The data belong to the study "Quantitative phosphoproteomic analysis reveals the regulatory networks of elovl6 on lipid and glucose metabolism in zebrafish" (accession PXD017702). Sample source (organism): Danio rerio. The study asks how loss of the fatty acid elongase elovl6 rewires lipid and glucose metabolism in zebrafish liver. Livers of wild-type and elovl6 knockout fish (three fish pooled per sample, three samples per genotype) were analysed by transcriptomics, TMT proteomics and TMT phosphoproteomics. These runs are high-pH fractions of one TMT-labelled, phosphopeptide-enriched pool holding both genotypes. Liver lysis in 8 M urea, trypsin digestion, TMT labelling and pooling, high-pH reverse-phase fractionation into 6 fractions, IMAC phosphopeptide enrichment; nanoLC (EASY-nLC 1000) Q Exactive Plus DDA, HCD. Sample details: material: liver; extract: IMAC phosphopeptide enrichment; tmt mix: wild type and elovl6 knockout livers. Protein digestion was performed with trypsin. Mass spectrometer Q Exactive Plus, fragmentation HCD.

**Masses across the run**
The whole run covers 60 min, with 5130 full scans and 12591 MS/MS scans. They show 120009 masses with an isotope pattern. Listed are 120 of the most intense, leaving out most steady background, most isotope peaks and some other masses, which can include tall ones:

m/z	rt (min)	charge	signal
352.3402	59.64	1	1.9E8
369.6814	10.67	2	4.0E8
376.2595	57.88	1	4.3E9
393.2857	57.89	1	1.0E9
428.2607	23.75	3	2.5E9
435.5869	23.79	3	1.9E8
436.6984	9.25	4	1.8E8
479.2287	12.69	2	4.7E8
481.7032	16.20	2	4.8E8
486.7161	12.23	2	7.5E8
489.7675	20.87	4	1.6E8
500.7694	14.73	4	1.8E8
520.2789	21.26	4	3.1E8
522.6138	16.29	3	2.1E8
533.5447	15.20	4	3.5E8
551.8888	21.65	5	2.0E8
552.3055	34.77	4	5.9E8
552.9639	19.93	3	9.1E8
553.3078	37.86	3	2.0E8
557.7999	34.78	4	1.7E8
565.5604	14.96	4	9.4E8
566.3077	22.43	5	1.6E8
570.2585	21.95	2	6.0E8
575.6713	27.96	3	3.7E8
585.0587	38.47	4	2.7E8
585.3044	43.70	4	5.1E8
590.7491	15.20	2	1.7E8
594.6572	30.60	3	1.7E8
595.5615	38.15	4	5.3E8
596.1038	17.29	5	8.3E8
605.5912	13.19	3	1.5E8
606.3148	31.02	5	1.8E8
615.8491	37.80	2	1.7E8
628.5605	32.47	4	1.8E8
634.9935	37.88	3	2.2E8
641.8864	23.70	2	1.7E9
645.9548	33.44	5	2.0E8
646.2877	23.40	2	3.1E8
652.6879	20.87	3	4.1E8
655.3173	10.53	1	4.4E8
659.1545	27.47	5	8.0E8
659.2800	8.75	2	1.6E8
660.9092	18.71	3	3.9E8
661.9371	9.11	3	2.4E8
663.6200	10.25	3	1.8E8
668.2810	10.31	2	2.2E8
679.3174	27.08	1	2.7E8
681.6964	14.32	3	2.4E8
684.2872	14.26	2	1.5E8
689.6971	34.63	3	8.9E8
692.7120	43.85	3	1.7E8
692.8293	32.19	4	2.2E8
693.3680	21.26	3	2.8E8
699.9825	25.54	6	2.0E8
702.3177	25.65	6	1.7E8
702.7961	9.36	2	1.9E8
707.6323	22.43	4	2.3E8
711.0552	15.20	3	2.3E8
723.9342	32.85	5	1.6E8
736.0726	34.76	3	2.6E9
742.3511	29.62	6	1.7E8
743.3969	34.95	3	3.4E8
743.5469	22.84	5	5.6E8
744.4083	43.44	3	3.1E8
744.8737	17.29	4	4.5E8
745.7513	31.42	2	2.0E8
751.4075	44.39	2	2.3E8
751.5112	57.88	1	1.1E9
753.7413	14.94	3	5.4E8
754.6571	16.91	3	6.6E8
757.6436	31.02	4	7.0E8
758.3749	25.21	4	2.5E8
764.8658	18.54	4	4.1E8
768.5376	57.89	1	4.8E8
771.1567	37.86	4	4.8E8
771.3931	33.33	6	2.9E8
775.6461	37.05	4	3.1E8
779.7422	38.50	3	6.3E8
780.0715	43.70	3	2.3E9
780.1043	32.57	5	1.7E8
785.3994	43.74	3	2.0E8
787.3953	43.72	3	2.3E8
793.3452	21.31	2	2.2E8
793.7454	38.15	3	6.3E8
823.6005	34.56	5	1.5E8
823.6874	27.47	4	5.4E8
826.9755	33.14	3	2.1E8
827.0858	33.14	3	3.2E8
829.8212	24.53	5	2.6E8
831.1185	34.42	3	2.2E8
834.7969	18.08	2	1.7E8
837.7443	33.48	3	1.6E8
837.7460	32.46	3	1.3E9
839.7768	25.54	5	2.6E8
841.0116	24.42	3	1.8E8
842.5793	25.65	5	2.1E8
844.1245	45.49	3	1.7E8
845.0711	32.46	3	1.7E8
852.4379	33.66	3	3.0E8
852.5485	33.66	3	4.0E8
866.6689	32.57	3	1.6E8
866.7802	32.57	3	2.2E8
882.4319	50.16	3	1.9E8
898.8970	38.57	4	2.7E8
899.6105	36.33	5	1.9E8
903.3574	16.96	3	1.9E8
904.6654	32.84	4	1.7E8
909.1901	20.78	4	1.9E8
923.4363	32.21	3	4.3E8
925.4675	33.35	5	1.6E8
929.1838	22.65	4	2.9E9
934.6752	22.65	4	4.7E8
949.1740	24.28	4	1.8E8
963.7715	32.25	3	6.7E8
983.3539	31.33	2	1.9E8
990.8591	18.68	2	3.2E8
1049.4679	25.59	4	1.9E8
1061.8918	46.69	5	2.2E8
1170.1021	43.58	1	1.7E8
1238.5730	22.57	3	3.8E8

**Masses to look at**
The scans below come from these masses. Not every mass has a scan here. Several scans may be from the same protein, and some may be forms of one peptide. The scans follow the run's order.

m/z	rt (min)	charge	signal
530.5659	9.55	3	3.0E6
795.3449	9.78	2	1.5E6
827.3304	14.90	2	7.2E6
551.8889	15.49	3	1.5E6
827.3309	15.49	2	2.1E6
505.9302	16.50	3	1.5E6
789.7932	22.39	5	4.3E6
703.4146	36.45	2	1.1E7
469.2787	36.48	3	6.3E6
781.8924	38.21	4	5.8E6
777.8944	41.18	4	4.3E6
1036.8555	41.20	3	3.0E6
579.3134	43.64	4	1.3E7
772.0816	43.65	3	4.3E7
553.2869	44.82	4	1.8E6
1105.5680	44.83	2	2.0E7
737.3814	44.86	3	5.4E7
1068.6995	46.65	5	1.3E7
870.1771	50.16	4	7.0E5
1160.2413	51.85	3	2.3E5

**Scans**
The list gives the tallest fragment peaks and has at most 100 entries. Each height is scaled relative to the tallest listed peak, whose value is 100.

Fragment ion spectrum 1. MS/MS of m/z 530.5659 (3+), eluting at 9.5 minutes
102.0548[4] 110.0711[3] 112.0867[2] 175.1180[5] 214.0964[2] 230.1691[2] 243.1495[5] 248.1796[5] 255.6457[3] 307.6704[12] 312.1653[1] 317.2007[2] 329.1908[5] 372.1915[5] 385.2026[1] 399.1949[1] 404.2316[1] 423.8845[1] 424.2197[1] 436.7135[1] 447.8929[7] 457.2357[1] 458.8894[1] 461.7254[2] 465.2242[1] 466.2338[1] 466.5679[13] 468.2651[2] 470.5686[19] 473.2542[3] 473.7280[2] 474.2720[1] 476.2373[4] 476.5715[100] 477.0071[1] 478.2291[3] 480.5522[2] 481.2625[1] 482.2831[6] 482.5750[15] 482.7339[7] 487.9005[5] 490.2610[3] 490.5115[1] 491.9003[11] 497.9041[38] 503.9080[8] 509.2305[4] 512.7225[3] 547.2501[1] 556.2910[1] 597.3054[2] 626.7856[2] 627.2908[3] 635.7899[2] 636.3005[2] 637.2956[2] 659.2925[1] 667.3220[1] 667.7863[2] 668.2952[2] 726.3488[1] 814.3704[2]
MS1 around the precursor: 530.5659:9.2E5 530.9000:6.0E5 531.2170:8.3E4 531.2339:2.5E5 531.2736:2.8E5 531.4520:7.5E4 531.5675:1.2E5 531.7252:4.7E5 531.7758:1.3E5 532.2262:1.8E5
Peak annotations: 175.1180 (y1+) | 329.1908 (y3+) | 243.1495 (y4++) | 307.6704 (y5++) | 372.1915 (y6++) | 436.7135 (y7++) | 317.2007 (b1+) | 404.2316 (b2+) | 312.1653 (y3-NH3+) | 468.2651 (y4-NH3+) | 597.3054 (y5-NH3+) | 726.3488 (y6-NH3+) | 473.2542 (b3-H3PO4+) | 659.2925 (b10-H3PO4++) | 497.9041 (precursor-H3PO4+++) | 509.2305 (precursor-CH4SO+++) | 102.0548 (immonium E) | 112.0867 (immonium R-NH3) | 230.1691 (cleaved tag)
Sequences that fit:
#1 [+229.1629]-SSS[+79.9663]M[+15.9949]EEERPGR - 0.95

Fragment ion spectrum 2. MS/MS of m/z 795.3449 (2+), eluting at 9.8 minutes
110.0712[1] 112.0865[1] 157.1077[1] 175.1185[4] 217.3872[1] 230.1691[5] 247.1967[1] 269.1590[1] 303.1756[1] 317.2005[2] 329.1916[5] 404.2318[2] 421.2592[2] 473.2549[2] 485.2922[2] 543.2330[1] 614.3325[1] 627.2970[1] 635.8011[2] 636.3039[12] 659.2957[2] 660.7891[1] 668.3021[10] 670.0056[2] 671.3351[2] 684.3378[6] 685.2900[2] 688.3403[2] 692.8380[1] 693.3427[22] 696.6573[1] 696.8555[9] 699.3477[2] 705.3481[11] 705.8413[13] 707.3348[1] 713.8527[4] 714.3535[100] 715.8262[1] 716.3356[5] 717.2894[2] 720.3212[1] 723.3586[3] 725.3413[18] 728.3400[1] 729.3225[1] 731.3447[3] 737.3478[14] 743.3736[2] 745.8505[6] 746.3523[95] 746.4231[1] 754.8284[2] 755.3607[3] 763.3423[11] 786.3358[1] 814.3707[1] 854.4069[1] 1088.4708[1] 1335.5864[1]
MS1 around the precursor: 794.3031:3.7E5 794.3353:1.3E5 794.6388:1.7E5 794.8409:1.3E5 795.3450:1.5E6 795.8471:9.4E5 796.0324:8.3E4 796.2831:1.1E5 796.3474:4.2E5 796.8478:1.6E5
The same neutral mass as scan 1, in a different charge state and at about the same time. The peaks in common include that scan's b1+, b2+, y1+ and y3+.
Peak annotations: 175.1185 (y1+) | 329.1916 (y3+) | 485.2922 (y4+) | 614.3325 (y5+) | 743.3736 (y6+) | 317.2005 (b1+) | 404.2318 (b2+) | 157.1077 (y1-H2O+) | 854.4069 (y7-H2O+) | 1088.4708 (y9-H3PO4+) | 473.2549 (b3-H3PO4+) | 659.2957 (b10-H3PO4++) | 543.2330 (a3+) | 746.3523 (precursor-H3PO4++) | 763.3423 (precursor-CH4SO++) | 786.3358 (precursor-H2O++) | 112.0865 (immonium R-NH3) | 230.1691 (cleaved tag)
Sequences that fit:
#1 [+229.1629]-SSS[+79.9663]M[+15.9949]EEERPGR - 0.98

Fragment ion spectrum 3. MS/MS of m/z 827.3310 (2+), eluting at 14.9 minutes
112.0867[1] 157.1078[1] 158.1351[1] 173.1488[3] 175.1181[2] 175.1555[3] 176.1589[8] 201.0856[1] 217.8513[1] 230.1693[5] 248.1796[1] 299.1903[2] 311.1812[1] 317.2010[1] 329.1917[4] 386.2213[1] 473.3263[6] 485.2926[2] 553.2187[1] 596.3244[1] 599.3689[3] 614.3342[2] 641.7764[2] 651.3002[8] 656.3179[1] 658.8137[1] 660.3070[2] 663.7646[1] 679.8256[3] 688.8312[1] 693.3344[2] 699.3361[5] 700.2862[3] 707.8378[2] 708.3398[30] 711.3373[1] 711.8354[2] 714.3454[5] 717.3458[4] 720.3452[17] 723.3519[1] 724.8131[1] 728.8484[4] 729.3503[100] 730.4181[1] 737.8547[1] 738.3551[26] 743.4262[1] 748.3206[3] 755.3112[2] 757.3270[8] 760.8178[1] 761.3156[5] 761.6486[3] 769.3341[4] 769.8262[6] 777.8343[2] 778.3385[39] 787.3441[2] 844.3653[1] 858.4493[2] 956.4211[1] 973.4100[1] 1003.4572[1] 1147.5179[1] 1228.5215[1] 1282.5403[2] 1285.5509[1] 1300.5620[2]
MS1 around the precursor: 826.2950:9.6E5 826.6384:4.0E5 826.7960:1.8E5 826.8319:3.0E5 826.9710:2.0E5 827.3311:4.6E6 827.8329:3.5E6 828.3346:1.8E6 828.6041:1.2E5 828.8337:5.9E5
Relative to scan 1, this peptide measures about 63.97 Da heavier. Shared peaks include scan 1's b1+, y1+ and y3+.
Peak annotations: 175.1181 (y1+) | 329.1917 (y3+) | 485.2926 (y4+) | 614.3342 (y5+) | 1003.4572 (y8+) | 317.2010 (b1+) | 157.1078 (y1-H2O+) | 311.1812 (y3-H2O+) | 596.3244 (y5-H2O+) | 386.2213 (b2-H3PO4+) | 553.2187 (b3-H3PO4+) | 778.3385 (precursor-H3PO4++) | 112.0867 (immonium R-NH3) | 230.1693 (cleaved tag)
Sequences that fit:
#1 [+229.1629]-SS[+79.9663]S[+79.9663]MEEERPGR - 0.70
#2 [+229.1629]-S[+79.9663]SS[+79.9663]MEEERPGR - 0.20

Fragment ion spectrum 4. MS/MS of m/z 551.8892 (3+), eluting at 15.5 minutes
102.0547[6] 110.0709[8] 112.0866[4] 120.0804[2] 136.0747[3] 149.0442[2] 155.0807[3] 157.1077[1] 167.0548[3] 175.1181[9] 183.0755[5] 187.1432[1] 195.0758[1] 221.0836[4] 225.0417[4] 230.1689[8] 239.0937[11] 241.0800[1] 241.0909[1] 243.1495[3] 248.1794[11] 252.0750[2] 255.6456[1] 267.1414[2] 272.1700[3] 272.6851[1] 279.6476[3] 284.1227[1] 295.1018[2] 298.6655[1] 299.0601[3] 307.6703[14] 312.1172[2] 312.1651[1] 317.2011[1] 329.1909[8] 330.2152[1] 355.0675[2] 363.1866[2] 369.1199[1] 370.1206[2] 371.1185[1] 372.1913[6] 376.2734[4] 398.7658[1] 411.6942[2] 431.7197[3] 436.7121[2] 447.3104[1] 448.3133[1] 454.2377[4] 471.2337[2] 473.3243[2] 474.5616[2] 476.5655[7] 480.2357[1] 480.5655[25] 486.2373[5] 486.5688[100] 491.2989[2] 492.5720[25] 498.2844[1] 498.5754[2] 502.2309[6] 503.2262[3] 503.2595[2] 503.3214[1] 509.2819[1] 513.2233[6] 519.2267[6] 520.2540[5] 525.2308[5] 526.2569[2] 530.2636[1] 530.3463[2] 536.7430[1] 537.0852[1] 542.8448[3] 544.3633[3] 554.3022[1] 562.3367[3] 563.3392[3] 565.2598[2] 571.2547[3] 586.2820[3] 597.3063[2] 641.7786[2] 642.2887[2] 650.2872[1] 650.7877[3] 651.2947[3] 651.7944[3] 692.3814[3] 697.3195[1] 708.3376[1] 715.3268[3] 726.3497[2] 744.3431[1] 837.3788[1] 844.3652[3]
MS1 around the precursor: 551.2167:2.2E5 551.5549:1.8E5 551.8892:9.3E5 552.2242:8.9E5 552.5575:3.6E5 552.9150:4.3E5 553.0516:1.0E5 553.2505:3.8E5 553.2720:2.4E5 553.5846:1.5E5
Compared with scan 1, the neutral mass is about 63.97 Da heavier. Recurring here: that scan's b1+, y1+, y3+, y4++, y5++, y6++ and y7++.
Peak annotations: 175.1181 (y1+) | 329.1909 (y3+) | 243.1495 (y4++) | 307.6703 (y5++) | 372.1913 (y6++) | 436.7121 (y7++) | 502.2309 (y8++) | 317.2011 (b1+) | 157.1077 (y1-H2O+) | 312.1651 (y3-NH3+) | 597.3063 (y5-NH3+) | 298.6655 (y5-H2O++) | 726.3497 (y6-NH3+) | 363.1866 (y6-H2O++) | 536.7430 (y9-H3PO4++) | 519.2267 (precursor-H3PO4+++) | 102.0547 (immonium E) | 112.0866 (immonium R-NH3) | 230.1689 (cleaved tag)
Sequences that fit:
#1 [+229.1629]-SS[+79.9663]S[+79.9663]MEEERPGR - 0.85
#2 [+229.1629]-S[+79.9663]SS[+79.9663]MEEERPGR - 0.05

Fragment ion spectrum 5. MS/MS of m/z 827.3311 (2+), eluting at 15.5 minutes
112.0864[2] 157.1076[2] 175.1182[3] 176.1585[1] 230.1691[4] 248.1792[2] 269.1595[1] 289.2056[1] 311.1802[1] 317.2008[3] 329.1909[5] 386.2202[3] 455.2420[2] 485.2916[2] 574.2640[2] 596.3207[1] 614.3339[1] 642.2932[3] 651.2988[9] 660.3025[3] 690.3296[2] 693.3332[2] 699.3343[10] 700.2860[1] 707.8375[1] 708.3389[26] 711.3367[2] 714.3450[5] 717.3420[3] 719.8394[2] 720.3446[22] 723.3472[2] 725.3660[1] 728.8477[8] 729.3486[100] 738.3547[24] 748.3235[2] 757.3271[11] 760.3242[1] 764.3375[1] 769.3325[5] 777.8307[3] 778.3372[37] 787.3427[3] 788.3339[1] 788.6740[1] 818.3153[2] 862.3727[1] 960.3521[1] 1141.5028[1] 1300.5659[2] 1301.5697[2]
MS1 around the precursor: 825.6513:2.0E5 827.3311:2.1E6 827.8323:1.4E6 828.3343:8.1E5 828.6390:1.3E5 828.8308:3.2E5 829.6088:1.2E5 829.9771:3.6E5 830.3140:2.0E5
The same neutral mass as scan 4, in a different charge state and at about the same time. Shared peaks include that scan's b1+, y1+ and y3+.
Peak annotations: 175.1182 (y1+) | 329.1909 (y3+) | 485.2916 (y4+) | 614.3339 (y5+) | 317.2008 (b1+) | 157.1076 (y1-H2O+) | 311.1802 (y3-H2O+) | 596.3207 (y5-H2O+) | 725.3660 (y6-H2O+) | 386.2202 (b2-H3PO4+) | 289.2056 (a1+) | 778.3372 (precursor-H3PO4++) | 818.3153 (precursor-H2O++) | 112.0864 (immonium R-NH3) | 230.1691 (cleaved tag)
Sequences that fit:
#1 [+229.1629]-SS[+79.9663]S[+79.9663]MEEERPGR - 0.90
#2 [+229.1629]-S[+79.9663]SS[+79.9663]MEEERPGR - 0.05

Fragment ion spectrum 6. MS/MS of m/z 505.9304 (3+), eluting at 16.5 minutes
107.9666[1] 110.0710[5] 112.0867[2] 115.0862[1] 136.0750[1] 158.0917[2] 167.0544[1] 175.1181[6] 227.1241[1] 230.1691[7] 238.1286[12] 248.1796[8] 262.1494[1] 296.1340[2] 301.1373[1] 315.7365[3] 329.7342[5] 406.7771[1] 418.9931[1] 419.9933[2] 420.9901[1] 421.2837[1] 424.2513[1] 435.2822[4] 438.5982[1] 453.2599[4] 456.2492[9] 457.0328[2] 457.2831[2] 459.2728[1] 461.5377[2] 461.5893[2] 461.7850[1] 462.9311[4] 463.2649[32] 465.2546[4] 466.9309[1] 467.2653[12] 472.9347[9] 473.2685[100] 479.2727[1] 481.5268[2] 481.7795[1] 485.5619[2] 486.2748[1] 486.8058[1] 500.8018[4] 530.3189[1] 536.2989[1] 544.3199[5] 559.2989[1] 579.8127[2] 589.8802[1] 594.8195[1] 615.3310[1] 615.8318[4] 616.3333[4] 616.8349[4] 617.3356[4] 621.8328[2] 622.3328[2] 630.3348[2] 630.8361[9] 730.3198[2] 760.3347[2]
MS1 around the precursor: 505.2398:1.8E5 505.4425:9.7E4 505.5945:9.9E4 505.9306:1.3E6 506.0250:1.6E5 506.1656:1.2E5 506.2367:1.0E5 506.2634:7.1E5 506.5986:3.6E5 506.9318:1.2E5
Peak annotations: 175.1181 (y1+) | 262.1494 (y2+) | 329.7342 (b2++) | 435.2822 (b4++) | 500.8018 (b5++) | 544.3199 (b6++) | 158.0917 (y1-NH3+) | 760.3347 (y7-H3PO4+) | 559.2989 (y8-H3PO4++) | 473.2685 (precursor-H3PO4+++) | 112.0867 (immonium R-NH3) | 230.1691 (cleaved tag)
Sequences that fit:
#1 [+229.1629]-AK[+229.1629]PNMSS[+79.9663]SR - 0.70
#2 [+229.1629]-AK[+229.1629]PNMS[+79.9663]SSR - 0.20
#3 [+229.1629]-AK[+229.1629]PNMSSS[+79.9663]R - 0.05

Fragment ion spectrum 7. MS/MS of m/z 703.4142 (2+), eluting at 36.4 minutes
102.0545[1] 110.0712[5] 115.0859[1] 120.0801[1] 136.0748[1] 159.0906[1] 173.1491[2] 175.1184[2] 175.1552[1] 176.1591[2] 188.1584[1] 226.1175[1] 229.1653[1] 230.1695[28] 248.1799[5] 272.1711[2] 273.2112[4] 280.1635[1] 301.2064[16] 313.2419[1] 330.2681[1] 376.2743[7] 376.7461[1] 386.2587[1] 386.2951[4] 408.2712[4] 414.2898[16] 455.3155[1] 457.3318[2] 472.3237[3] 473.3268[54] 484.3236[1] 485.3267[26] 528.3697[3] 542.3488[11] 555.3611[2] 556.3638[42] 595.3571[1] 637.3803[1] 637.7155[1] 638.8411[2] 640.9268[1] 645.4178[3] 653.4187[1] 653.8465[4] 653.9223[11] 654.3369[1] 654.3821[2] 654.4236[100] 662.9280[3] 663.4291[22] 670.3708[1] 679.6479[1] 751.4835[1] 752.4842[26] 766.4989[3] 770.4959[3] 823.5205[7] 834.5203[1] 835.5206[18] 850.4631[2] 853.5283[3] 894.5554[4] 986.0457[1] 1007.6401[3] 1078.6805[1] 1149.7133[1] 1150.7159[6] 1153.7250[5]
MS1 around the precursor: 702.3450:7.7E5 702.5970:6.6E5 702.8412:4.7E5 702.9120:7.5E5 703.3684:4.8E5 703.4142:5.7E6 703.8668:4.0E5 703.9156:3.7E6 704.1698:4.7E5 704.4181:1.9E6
Peak annotations: 376.2743 (y1+) | 473.3268 (y2+) | 850.4631 (y5+) | 301.2064 (b1+) | 414.2898 (b2+) | 485.3267 (b3+) | 556.3638 (b4+) | 653.4187 (b5+) | 766.4989 (b6+) | 455.3155 (y2-H2O+) | 542.3488 (y3-H3PO4+) | 752.4842 (y5-H3PO4+) | 376.7461 (y5-H3PO4++) | 823.5205 (y6-H3PO4+) | 894.5554 (y7-H3PO4+) | 1007.6401 (y8-H3PO4+) | 835.5206 (b7-H3PO4+) | 273.2112 (a1+) | 386.2951 (a2+) | 457.3318 (a3+) | 528.3697 (a4+) | 654.4236 (precursor-H3PO4++) | 230.1695 (cleaved tag)
Sequences that fit:
#1 [+229.1629]-ALAAPLS[+79.9663]PK[+229.1629] - 0.99

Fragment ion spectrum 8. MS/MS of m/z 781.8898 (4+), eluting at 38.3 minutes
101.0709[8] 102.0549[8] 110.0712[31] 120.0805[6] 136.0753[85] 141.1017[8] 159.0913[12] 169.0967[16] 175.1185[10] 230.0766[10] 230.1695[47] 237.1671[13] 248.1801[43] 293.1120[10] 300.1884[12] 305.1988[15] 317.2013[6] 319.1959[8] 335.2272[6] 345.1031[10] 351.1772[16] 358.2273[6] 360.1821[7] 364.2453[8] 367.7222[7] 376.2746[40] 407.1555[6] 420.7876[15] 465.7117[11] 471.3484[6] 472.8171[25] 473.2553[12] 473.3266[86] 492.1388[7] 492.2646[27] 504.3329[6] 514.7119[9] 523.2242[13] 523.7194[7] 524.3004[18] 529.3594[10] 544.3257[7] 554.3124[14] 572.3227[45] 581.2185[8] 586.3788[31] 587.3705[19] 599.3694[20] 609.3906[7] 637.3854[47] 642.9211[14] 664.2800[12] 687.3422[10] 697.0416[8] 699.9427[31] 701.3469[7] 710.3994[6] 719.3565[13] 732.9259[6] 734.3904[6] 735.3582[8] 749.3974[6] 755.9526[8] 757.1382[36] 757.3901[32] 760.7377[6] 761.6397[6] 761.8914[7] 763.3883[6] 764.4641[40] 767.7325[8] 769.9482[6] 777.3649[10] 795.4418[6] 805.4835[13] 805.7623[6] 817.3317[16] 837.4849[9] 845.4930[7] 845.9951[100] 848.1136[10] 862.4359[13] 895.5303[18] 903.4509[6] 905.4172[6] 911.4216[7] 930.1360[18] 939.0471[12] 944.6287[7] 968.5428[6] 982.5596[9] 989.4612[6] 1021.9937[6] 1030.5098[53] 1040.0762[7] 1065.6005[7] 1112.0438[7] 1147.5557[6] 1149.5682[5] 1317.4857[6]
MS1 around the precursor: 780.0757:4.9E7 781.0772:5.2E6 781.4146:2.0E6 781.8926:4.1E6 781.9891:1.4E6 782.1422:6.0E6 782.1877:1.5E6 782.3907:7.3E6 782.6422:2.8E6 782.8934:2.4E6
Peak annotations: 376.2746 (y1+) | 473.3266 (y2+) | 237.1671 (y2++) | 587.3705 (y3+) | 944.6287 (y4+) | 472.8171 (y4++) | 529.3594 (y5++) | 586.3788 (y6++) | 642.9211 (y7++) | 699.9427 (y8++) | 764.4641 (y9++) | 845.9951 (y10++) | 895.5303 (y11++) | 939.0471 (y12++) | 982.5596 (y13++) | 1040.0762 (y14++) | 317.2013 (b1+) | 817.3317 (b5+) | 755.9526 (y9-NH3++) | 837.4849 (y10-NH3++) | 473.2553 (b3-H3PO4+) | 572.3227 (b4-H3PO4+) | 719.3565 (b5-H3PO4+) | 1317.4857 (b10-H2O+) | 757.3901 (precursor-H3PO4++++) | 230.0766 (internal-ND) | 293.1120 (internal-YE) | 345.1031 (internal-NDD) | 407.1555 (internal-YEN) | 471.3484 (internal-IK[+229.1629]) | 492.1388 (internal-M[+15.9949]NDD) | 102.0549 (immonium E) | 136.0753 (immonium Y) | 230.1695 (cleaved tag)
Sequences that fit:
#1 [+229.1629]-SSS[+79.9663]VM[+15.9949]NDDSSVYENLNIK[+229.1629]NPK[+229.1629] - 0.60
#2 [+229.1629]-SS[+79.9663]SVM[+15.9949]NDDSSVYENLNIK[+229.1629]NPK[+229.1629] - 0.40

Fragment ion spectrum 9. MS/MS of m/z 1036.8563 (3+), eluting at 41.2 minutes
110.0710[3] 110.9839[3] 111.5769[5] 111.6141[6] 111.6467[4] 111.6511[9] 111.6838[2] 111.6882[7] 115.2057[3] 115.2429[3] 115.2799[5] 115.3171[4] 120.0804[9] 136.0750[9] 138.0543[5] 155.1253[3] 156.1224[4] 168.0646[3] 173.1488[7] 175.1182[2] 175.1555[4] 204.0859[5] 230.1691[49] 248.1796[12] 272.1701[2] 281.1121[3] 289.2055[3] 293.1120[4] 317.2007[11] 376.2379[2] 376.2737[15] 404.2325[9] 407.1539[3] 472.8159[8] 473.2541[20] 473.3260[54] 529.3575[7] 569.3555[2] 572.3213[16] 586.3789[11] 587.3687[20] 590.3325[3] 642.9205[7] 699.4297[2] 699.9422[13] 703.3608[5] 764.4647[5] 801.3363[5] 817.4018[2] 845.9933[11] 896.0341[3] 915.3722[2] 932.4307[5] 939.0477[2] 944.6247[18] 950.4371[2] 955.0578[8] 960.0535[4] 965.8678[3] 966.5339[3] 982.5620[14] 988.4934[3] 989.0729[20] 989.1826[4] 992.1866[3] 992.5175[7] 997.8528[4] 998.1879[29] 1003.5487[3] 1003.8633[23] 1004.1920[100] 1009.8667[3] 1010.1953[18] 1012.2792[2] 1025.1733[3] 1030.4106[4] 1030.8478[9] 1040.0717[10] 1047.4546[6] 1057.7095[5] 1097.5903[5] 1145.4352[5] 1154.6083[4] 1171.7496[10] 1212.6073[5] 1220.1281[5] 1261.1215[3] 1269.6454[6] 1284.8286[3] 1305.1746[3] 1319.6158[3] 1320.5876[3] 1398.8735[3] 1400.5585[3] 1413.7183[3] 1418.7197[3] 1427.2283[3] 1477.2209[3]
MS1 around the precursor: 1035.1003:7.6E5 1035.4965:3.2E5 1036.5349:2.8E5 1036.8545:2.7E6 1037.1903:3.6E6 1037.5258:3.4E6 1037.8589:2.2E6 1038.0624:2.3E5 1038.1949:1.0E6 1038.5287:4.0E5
Peak annotations: 376.2737 (y1+) | 473.3260 (y2+) | 587.3687 (y3+) | 944.6247 (y4+) | 472.8159 (y4++) | 1057.7095 (y5+) | 529.3575 (y5++) | 1171.7496 (y6+) | 586.3789 (y6++) | 1284.8286 (y7+) | 642.9205 (y7++) | 1398.8735 (y8+) | 699.9422 (y8++) | 764.4647 (y9++) | 845.9933 (y10++) | 939.0477 (y12++) | 982.5620 (y13++) | 1040.0717 (y14++) | 1097.5903 (y15++) | 1154.6083 (y16++) | 1220.1281 (y17++) | 317.2007 (b1+) | 404.2325 (b2+) | 801.3363 (b5+) | 915.3722 (b6+) | 1030.4106 (b7+) | 1145.4352 (b8+) | 569.3555 (y3-H2O+) | 473.2541 (b3-H3PO4+) | 572.3213 (b4-H3PO4+) | 703.3608 (b5-H3PO4+) | 817.4018 (b6-H3PO4+) | 932.4307 (b7-H3PO4+) | 1047.4546 (b8-H3PO4+) | 1320.5876 (b11-H3PO4+) | 1400.5585 (b11-H2O+) | 1212.6073 (b18-H3PO4++) | 289.2055 (a1+) | 376.2379 (a2+) | 1004.1920 (precursor-H3PO4+++) | 1030.8478 (precursor-H2O+++) | 293.1120 (internal-YE) | 407.1539 (internal-YEN) | 699.4297 (internal-NIK[+229.1629]N) | 136.0750 (immonium Y) | 230.1691 (cleaved tag)
Sequences that fit:
#1 [+229.1629]-SSS[+79.9663]VMNDDSSVYENLNIK[+229.1629]NPK[+229.1629] - 0.95

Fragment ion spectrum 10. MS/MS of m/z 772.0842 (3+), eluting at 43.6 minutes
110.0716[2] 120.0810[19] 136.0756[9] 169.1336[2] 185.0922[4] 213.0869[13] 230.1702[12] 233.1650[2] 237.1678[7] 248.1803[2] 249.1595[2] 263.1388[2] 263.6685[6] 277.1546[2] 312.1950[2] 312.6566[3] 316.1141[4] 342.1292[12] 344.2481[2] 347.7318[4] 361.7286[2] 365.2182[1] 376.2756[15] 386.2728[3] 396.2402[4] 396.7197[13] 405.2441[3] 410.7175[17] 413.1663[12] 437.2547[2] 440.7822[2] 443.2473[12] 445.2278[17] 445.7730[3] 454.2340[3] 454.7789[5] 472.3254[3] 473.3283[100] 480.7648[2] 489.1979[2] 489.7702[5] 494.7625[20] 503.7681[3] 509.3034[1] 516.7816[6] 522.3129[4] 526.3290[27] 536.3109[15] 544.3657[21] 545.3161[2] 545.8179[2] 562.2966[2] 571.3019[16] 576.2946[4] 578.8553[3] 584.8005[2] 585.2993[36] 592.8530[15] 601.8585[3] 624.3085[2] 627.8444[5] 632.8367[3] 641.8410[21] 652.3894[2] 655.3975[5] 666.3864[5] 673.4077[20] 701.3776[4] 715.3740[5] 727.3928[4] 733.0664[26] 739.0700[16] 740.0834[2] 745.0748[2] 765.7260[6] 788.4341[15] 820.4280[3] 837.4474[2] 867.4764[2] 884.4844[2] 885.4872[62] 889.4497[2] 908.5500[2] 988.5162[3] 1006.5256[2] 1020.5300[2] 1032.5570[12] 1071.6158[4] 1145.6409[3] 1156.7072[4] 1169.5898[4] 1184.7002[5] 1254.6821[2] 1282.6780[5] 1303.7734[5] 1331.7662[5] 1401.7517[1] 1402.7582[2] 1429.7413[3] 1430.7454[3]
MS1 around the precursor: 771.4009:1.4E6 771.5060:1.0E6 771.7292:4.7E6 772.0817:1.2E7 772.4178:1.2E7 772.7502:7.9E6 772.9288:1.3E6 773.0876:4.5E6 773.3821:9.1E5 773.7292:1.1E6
Peak annotations: 376.2756 (y1+) | 473.3283 (y2+) | 237.1678 (y2++) | 544.3657 (y3+) | 673.4077 (y4+) | 788.4341 (y5+) | 885.4872 (y6+) | 443.2473 (y6++) | 1032.5570 (y7+) | 516.7816 (y7++) | 1145.6409 (y8+) | 386.2728 (b1+) | 624.3085 (b3+) | 312.6566 (b3++) | 820.4280 (b5+) | 410.7175 (b5++) | 454.2340 (b6++) | 1006.5256 (b7+) | 503.7681 (b7++) | 1169.5898 (b8+) | 585.2993 (b8++) | 1282.6780 (b9+) | 641.8410 (b9++) | 1429.7413 (b10+) | 715.3740 (b10++) | 655.3975 (y4-H2O+) | 867.4764 (y6-H2O+) | 837.4474 (y13-NH3++) | 526.3290 (b3-H3PO4+) | 263.6685 (b3-H3PO4++) | 312.1950 (b4-H3PO4++) | 361.7286 (b5-H3PO4++) | 889.4497 (b6-H2O+) | 405.2441 (b6-H3PO4++) | 445.2278 (b6-H2O++) | 908.5500 (b7-H3PO4+) | 988.5162 (b7-H2O+) | 454.7789 (b7-H3PO4++) | 494.7625 (b7-H2O++) | 1071.6158 (b8-H3PO4+) | 536.3109 (b8-H3PO4++) | 576.2946 (b8-H2O++) | 1184.7002 (b9-H3PO4+) | 592.8530 (b9-H3PO4++) | 632.8367 (b9-H2O++) | 1331.7662 (b10-H3PO4+) | 666.3864 (b10-H3PO4++) | 1254.6821 (a9+) | 1401.7517 (a10+) | 185.0922 (internal-PD-CO) | 213.0869 (internal-PD) | 249.1595 (internal-YL-CO) | 263.1388 (internal-VY) | 277.1546 (internal-YL) | 316.1141 (internal-DEA) | 342.1292 (internal-PDE) | 413.1663 (internal-PDEA) | 489.1979 (internal-FPDE) | 120.0810 (immonium F) | 136.0756 (immonium Y) | 230.1702 (cleaved tag) | 1402.7582 (a10+ M+1) | 1430.7454 (b10+ M+1)
Sequences that fit:
#1 [+229.1629]-RAS[+79.9663]PVSVYLFPDEAPK[+229.1629] - 0.90

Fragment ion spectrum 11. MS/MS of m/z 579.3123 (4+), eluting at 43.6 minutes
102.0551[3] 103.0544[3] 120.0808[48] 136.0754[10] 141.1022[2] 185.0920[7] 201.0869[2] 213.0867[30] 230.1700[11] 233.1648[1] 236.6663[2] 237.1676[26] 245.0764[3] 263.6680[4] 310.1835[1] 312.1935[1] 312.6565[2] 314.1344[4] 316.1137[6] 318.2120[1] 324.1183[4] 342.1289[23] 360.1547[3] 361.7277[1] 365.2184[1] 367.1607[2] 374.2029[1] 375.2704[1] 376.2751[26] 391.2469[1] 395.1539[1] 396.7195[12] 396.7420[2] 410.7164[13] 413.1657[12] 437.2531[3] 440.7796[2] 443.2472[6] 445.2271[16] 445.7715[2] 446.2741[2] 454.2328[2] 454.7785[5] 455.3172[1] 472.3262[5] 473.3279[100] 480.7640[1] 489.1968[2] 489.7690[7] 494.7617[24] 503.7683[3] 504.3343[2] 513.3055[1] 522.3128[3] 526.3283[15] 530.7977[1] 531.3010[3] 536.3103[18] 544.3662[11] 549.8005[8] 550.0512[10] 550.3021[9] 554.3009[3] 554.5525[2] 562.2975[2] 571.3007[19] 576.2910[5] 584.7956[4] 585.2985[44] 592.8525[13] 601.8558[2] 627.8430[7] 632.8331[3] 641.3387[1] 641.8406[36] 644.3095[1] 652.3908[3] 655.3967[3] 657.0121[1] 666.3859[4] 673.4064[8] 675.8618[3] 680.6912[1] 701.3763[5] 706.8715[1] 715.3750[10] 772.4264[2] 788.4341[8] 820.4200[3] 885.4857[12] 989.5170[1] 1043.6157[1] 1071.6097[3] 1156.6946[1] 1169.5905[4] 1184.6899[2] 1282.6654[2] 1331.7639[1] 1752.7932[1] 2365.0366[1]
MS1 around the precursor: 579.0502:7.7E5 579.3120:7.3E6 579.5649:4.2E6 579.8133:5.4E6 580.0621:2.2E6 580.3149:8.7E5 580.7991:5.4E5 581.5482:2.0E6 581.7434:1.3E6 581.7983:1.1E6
The same neutral mass as scan 10, at another charge and at about the same time. Shared peaks include that scan's y1+, y2+, y2++, y3+, y4+, y5+, y6+ and y6++.
Peak annotations: 376.2751 (y1+) | 473.3279 (y2+) | 237.1676 (y2++) | 544.3662 (y3+) | 673.4064 (y4+) | 788.4341 (y5+) | 885.4857 (y6+) | 443.2472 (y6++) | 312.6565 (b3++) | 820.4200 (b5+) | 410.7164 (b5++) | 454.2328 (b6++) | 503.7683 (b7++) | 1169.5905 (b8+) | 585.2985 (b8++) | 1282.6654 (b9+) | 641.8406 (b9++) | 715.3750 (b10++) | 455.3172 (y2-H2O+) | 655.3967 (y4-H2O+) | 526.3283 (b3-H3PO4+) | 263.6680 (b3-H3PO4++) | 312.1935 (b4-H3PO4++) | 361.7277 (b5-H3PO4++) | 445.2271 (b6-H2O++) | 454.7785 (b7-H3PO4++) | 494.7617 (b7-H2O++) | 1071.6097 (b8-H3PO4+) | 536.3103 (b8-H3PO4++) | 576.2910 (b8-H2O++) | 1184.6899 (b9-H3PO4+) | 592.8525 (b9-H3PO4++) | 632.8331 (b9-H2O++) | 1331.7639 (b10-H3PO4+) | 666.3859 (b10-H3PO4++) | 772.4264 (b12-H3PO4++) | 185.0920 (internal-PD-CO) | 201.0869 (internal-EA) | 213.0867 (internal-PD) | 245.0764 (internal-DE) | 316.1137 (internal-DEA) | 324.1183 (internal-PDE-H2O) | 342.1289 (internal-PDE) | 360.1547 (internal-FPD) | 413.1657 (internal-PDEA) | 489.1968 (internal-FPDE) | 102.0551 (immonium E) | 120.0808 (immonium F) | 136.0754 (immonium Y) | 230.1700 (cleaved tag)
Sequences that fit:
#1 [+229.1629]-RAS[+79.9663]PVSVYLFPDEAPK[+229.1629] - 0.99

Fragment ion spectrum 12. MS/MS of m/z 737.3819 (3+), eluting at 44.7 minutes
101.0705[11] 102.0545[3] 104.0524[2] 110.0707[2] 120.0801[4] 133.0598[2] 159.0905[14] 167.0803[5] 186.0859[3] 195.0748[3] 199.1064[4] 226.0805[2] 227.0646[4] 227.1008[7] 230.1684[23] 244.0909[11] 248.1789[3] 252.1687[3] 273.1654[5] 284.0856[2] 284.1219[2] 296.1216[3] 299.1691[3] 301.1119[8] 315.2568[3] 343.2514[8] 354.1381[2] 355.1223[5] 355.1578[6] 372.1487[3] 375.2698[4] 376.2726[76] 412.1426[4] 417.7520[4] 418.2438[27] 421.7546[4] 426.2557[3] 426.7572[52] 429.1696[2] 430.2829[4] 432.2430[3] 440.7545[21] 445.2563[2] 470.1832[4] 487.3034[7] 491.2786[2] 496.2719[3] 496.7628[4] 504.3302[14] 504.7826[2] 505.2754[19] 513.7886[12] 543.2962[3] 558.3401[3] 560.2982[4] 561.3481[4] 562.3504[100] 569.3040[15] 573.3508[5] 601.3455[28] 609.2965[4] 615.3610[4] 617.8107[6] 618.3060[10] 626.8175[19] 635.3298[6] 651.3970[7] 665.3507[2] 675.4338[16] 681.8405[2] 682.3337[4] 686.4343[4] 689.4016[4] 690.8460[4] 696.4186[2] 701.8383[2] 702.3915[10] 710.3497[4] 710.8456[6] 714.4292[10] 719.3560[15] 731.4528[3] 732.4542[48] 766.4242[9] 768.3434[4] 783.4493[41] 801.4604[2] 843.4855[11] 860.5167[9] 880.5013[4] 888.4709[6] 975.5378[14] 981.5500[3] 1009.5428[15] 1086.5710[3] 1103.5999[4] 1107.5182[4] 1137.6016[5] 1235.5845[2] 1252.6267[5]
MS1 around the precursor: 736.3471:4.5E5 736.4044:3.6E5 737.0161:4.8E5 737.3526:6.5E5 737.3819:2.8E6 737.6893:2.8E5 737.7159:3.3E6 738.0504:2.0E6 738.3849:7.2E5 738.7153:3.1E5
Peak annotations: 376.2726 (y1+) | 562.3504 (y2+) | 675.4338 (y3+) | 732.4542 (y4+) | 860.5167 (y5+) | 975.5378 (y6+) | 1103.5999 (y7+) | 665.3507 (y9++) | 343.2514 (b1+) | 430.2829 (b2+) | 487.3034 (b3+) | 601.3455 (b4+) | 714.4292 (b5+) | 1107.5182 (b8+) | 1235.5845 (b9+) | 273.1654 (y2-NH3++) | 843.4855 (y5-NH3+) | 1086.5710 (y7-NH3+) | 543.2962 (y7-H2O++) | 696.4186 (b5-H2O+) | 783.4493 (b6-H3PO4+) | 880.5013 (b7-H3PO4+) | 1009.5428 (b8-H3PO4+) | 1137.6016 (b9-H3PO4+) | 1252.6267 (b10-H3PO4+) | 315.2568 (a1+) | 573.3508 (a4+) | 686.4343 (a5+) | 186.0859 (internal-QG) | 199.1064 (internal-PE-CO) | 227.1008 (internal-PE) | 244.0909 (internal-QD) | 299.1691 (internal-QGL) | 301.1119 (internal-DQG) | 355.1578 (internal-PEQ) | 372.1487 (internal-QDQ) | 429.1696 (internal-QDQG) | 470.1832 (internal-PEQD) | 101.0705 (immonium Q) | 102.0545 (immonium E) | 159.0905 (immonium W) | 230.1684 (cleaved tag)
Sequences that fit:
#1 [+229.1629]-ISGNLS[+79.9663]PEQDQGLWK[+229.1629] - 0.99

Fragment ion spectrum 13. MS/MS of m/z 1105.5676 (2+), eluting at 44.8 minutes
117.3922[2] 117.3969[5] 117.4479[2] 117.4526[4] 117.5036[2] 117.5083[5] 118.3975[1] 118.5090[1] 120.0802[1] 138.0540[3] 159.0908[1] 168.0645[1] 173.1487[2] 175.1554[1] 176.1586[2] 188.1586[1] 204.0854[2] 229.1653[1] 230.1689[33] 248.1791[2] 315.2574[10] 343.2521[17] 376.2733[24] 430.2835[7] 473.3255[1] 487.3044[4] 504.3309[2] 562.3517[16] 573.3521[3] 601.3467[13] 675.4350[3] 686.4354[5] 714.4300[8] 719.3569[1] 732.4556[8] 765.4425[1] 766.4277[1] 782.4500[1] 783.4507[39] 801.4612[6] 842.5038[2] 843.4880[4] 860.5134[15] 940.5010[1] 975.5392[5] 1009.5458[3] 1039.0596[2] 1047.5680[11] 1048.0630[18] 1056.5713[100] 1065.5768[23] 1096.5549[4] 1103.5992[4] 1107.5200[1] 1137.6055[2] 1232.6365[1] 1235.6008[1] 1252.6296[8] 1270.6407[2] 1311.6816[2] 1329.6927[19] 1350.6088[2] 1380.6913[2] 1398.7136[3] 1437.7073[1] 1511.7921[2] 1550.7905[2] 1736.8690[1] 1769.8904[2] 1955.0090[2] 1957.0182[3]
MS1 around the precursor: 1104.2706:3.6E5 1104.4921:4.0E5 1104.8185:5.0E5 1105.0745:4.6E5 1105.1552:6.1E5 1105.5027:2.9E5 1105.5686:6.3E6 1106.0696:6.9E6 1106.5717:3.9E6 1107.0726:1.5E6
Same neutral mass as scan 12, in a different charge state and at about the same time. Shared peaks include scan 12's b8+, y1+, y2+, y3+, y4+, y5+, y6+ and y7+.
Peak annotations: 376.2733 (y1+) | 562.3517 (y2+) | 675.4350 (y3+) | 732.4556 (y4+) | 860.5134 (y5+) | 975.5392 (y6+) | 1103.5992 (y7+) | 1232.6365 (y8+) | 1329.6927 (y9+) | 343.2521 (b1+) | 430.2835 (b2+) | 487.3044 (b3+) | 601.3467 (b4+) | 714.4300 (b5+) | 1107.5200 (b8+) | 1350.6088 (b10+) | 843.4880 (y5-NH3+) | 1311.6816 (y9-H2O+) | 1398.7136 (y10-H3PO4+) | 1511.7921 (y11-H3PO4+) | 1769.8904 (y14-H3PO4+) | 783.4507 (b6-H3PO4+) | 1009.5458 (b8-H3PO4+) | 1137.6055 (b9-H3PO4+) | 1252.6296 (b10-H3PO4+) | 1380.6913 (b11-H3PO4+) | 1437.7073 (b12-H3PO4+) | 1550.7905 (b13-H3PO4+) | 1736.8690 (b14-H3PO4+) | 315.2574 (a1+) | 573.3521 (a4+) | 686.4354 (a5+) | 1056.5713 (precursor-H3PO4++) | 1096.5549 (precursor-H2O++) | 159.0908 (immonium W) | 230.1689 (cleaved tag)
Sequences that fit:
#1 [+229.1629]-ISGNLS[+79.9663]PEQDQGLWK[+229.1629] - 0.99

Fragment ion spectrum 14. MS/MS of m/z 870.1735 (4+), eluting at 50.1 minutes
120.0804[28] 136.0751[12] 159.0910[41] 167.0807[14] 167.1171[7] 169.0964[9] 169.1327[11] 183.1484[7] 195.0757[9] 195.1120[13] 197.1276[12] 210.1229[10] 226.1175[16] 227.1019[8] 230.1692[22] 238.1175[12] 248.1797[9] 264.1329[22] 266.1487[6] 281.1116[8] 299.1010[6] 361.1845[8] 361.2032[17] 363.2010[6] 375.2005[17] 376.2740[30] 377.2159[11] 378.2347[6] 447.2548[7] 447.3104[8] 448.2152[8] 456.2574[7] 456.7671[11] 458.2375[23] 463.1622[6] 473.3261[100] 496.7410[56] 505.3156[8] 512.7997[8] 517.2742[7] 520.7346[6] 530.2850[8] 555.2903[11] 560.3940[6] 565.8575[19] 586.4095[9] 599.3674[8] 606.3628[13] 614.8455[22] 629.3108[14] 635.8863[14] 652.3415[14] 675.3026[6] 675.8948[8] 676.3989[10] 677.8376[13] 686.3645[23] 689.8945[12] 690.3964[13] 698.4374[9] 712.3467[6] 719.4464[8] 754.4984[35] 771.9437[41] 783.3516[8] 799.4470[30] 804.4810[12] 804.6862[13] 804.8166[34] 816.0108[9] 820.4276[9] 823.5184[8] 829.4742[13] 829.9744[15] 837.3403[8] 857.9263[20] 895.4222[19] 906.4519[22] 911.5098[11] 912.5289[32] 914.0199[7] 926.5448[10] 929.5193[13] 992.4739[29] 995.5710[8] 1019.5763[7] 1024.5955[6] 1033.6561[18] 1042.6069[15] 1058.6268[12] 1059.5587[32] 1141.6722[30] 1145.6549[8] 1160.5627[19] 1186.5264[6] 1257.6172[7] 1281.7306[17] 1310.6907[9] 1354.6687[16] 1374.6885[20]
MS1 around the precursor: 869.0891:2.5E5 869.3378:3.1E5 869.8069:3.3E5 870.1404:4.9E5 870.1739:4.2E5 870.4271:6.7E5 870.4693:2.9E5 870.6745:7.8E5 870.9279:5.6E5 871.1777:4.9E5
Peak annotations: 895.4222 (y8+) | 448.2152 (y8++) | 992.4739 (y9+) | 496.7410 (y9++) | 1160.5627 (y11+) | 1257.6172 (y12+) | 629.3108 (y12++) | 1354.6687 (y13+) | 677.8376 (y13++) | 686.3645 (b4+) | 799.4470 (b5+) | 912.5289 (b6+) | 1059.5587 (b7+) | 1374.6885 (b9+) | 712.3467 (y14-H3PO4++) | 857.9263 (y17-H3PO4++) | 906.4519 (y18-H3PO4++) | 995.5710 (b7-CH4SO+) | 1310.6907 (b9-CH4SO+) | 266.1487 (internal-PPA) | 363.2010 (internal-PPPA) | 463.1622 (internal-M[+15.9949]WE) | 120.0804 (immonium F) | 159.0910 (immonium W) | 230.1692 (cleaved tag)
Sequences that fit:
#1 [+229.1629]-INNDLLM[+15.9949]WEPPPPPPS[+79.9663]PPPAPPSSFQSSR - 0.90

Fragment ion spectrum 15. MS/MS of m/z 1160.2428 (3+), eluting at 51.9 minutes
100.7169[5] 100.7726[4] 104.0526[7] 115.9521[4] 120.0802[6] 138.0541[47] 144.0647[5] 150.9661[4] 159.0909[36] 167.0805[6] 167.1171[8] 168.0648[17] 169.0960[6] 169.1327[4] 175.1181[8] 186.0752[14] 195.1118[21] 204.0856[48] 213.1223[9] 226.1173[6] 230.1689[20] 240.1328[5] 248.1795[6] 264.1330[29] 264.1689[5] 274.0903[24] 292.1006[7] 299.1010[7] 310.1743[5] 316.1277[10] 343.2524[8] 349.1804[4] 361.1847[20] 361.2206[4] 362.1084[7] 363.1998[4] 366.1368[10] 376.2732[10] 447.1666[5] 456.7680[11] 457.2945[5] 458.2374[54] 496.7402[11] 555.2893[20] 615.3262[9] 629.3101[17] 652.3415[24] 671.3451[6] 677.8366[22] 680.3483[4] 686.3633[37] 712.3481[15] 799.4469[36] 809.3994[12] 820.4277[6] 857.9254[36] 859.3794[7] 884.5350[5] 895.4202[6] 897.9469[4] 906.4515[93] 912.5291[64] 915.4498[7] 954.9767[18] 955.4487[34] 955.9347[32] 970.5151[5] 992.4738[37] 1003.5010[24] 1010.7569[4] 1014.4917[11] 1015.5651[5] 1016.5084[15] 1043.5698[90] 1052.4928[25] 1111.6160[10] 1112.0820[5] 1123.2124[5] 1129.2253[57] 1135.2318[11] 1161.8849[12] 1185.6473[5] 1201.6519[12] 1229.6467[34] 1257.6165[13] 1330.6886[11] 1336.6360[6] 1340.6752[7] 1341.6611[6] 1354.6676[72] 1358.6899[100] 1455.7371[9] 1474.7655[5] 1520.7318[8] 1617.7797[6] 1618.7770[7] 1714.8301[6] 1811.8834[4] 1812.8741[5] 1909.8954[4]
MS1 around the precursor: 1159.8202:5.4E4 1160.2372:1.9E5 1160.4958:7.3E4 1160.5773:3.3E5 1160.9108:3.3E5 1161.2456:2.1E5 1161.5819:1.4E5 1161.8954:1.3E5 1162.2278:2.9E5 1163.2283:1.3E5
Peak annotations: 175.1181 (y1+) | 349.1804 (y3+) | 895.4202 (y8+) | 992.4738 (y9+) | 496.7402 (y9++) | 1257.6165 (y12+) | 629.3101 (y12++) | 1354.6676 (y13+) | 677.8366 (y13++) | 955.4487 (y18++) | 343.2524 (b1+) | 457.2945 (b2+) | 686.3633 (b4+) | 799.4469 (b5+) | 912.5291 (b6+) | 1043.5698 (b7+) | 1229.6467 (b8+) | 1358.6899 (b9+) | 712.3481 (y14-H3PO4++) | 1520.7318 (y15-H3PO4+) | 1617.7797 (y16-H3PO4+) | 809.3994 (y16-H3PO4++) | 1714.8301 (y17-H3PO4+) | 857.9254 (y17-H3PO4++) | 1811.8834 (y18-H3PO4+) | 906.4515 (y18-H3PO4++) | 954.9767 (y19-H3PO4++) | 1340.6752 (b9-H2O+) | 1341.6611 (b9-NH3+) | 884.5350 (a6+) | 1201.6519 (a8+) | 1330.6886 (a9+) | 167.1171 (internal-PP-CO) | 169.0960 (internal-PA) | 195.1118 (internal-PP) | 316.1277 (internal-WE) | 362.1084 (internal-PPS[+79.9663]) | 363.1998 (internal-PPPA) | 447.1666 (internal-MWE) | 104.0526 (immonium M) | 120.0802 (immonium F) | 159.0909 (immonium W) | 230.1689 (cleaved tag) | 1618.7770 (y16-H3PO4+ M+1) | 1812.8741 (y18-H3PO4+ M+1)
Sequences that fit:
#1 [+229.1629]-INNDLLMWEP[+15.9949]PPPPPS[+79.9663]PPPAPPSSFQSSR as its M+1 isotope - 0.55
#2 [+229.1629]-INNDLLMWEPP[+15.9949]PPPPS[+79.9663]PPPAPPSSFQSSR as its M+1 isotope - 0.40

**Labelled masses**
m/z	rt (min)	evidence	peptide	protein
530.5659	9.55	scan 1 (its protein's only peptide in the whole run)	[+229.1629]-SSS[+79.9663]M[+15.9949]EEERPGR	itprid2 (rests on one peptide)
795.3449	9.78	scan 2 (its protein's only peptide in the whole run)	[+229.1629]-SSS[+79.9663]M[+15.9949]EEERPGR	itprid2 (rests on one peptide)
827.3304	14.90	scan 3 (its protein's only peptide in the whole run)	[+229.1629]-SS[+79.9663]S[+79.9663]MEEERPGR (site uncertain)	itprid2 (rests on one peptide)
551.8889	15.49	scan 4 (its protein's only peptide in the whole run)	[+229.1629]-SS[+79.9663]S[+79.9663]MEEERPGR (site uncertain)	itprid2 (rests on one peptide)
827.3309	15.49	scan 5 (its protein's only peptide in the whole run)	[+229.1629]-SS[+79.9663]S[+79.9663]MEEERPGR (site uncertain)	itprid2 (rests on one peptide)
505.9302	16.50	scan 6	[+229.1629]-AK[+229.1629]PNMSS[+79.9663]SR (site uncertain)	ptpn11b
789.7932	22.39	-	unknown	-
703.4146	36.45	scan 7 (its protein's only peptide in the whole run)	[+229.1629]-ALAAPLS[+79.9663]PK[+229.1629]	si:ch211-114c17.1 (rests on one peptide)
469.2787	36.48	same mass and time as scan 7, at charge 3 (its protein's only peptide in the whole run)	[+229.1629]-ALAAPLS[+79.9663]PK[+229.1629]	si:ch211-114c17.1 (rests on one peptide)
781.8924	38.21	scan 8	[+229.1629]-SSS[+79.9663]VM[+15.9949]NDDSSVYENLNIK[+229.1629]NPK[+229.1629] (site uncertain)	ptpn11b
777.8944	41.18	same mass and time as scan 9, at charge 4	[+229.1629]-SSS[+79.9663]VMNDDSSVYENLNIK[+229.1629]NPK[+229.1629]	ptpn11b
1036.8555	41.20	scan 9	[+229.1629]-SSS[+79.9663]VMNDDSSVYENLNIK[+229.1629]NPK[+229.1629]	ptpn11b
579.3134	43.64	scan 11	[+229.1629]-RAS[+79.9663]PVSVYLFPDEAPK[+229.1629]	atg2a
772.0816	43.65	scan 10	[+229.1629]-RAS[+79.9663]PVSVYLFPDEAPK[+229.1629]	atg2a
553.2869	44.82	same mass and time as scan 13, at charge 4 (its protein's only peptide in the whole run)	[+229.1629]-ISGNLS[+79.9663]PEQDQGLWK[+229.1629]	fam76b (rests on one peptide)
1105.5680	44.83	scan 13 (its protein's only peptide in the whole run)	[+229.1629]-ISGNLS[+79.9663]PEQDQGLWK[+229.1629]	fam76b (rests on one peptide)
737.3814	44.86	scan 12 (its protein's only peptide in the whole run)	[+229.1629]-ISGNLS[+79.9663]PEQDQGLWK[+229.1629]	fam76b (rests on one peptide)
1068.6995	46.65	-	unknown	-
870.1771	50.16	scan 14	[+229.1629]-INNDLLM[+15.9949]WEPPPPPPS[+79.9663]PPPAPPSSFQSSR	atg2a
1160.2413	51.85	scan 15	[+229.1629]-INNDLLMWEP[+15.9949]PPPPPS[+79.9663]PPPAPPSSFQSSR as its M+1 isotope (site uncertain)	atg2a

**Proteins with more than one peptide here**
- Scans 6, 8 and 9: 2 peptides of Tyrosine-protein phosphatase non-receptor type 11b isoform X1 (ptpn11b, A0AC58IJ70). These scans cover residues 554-583 of its 592 residues.
- Scans 10, 11, 14 and 15: 2 peptides of Autophagy-related protein 2 homolog A (atg2a, A0A0R4IKT5). These scans cover residues 912-940 and 1375-1390 of its 2022 residues.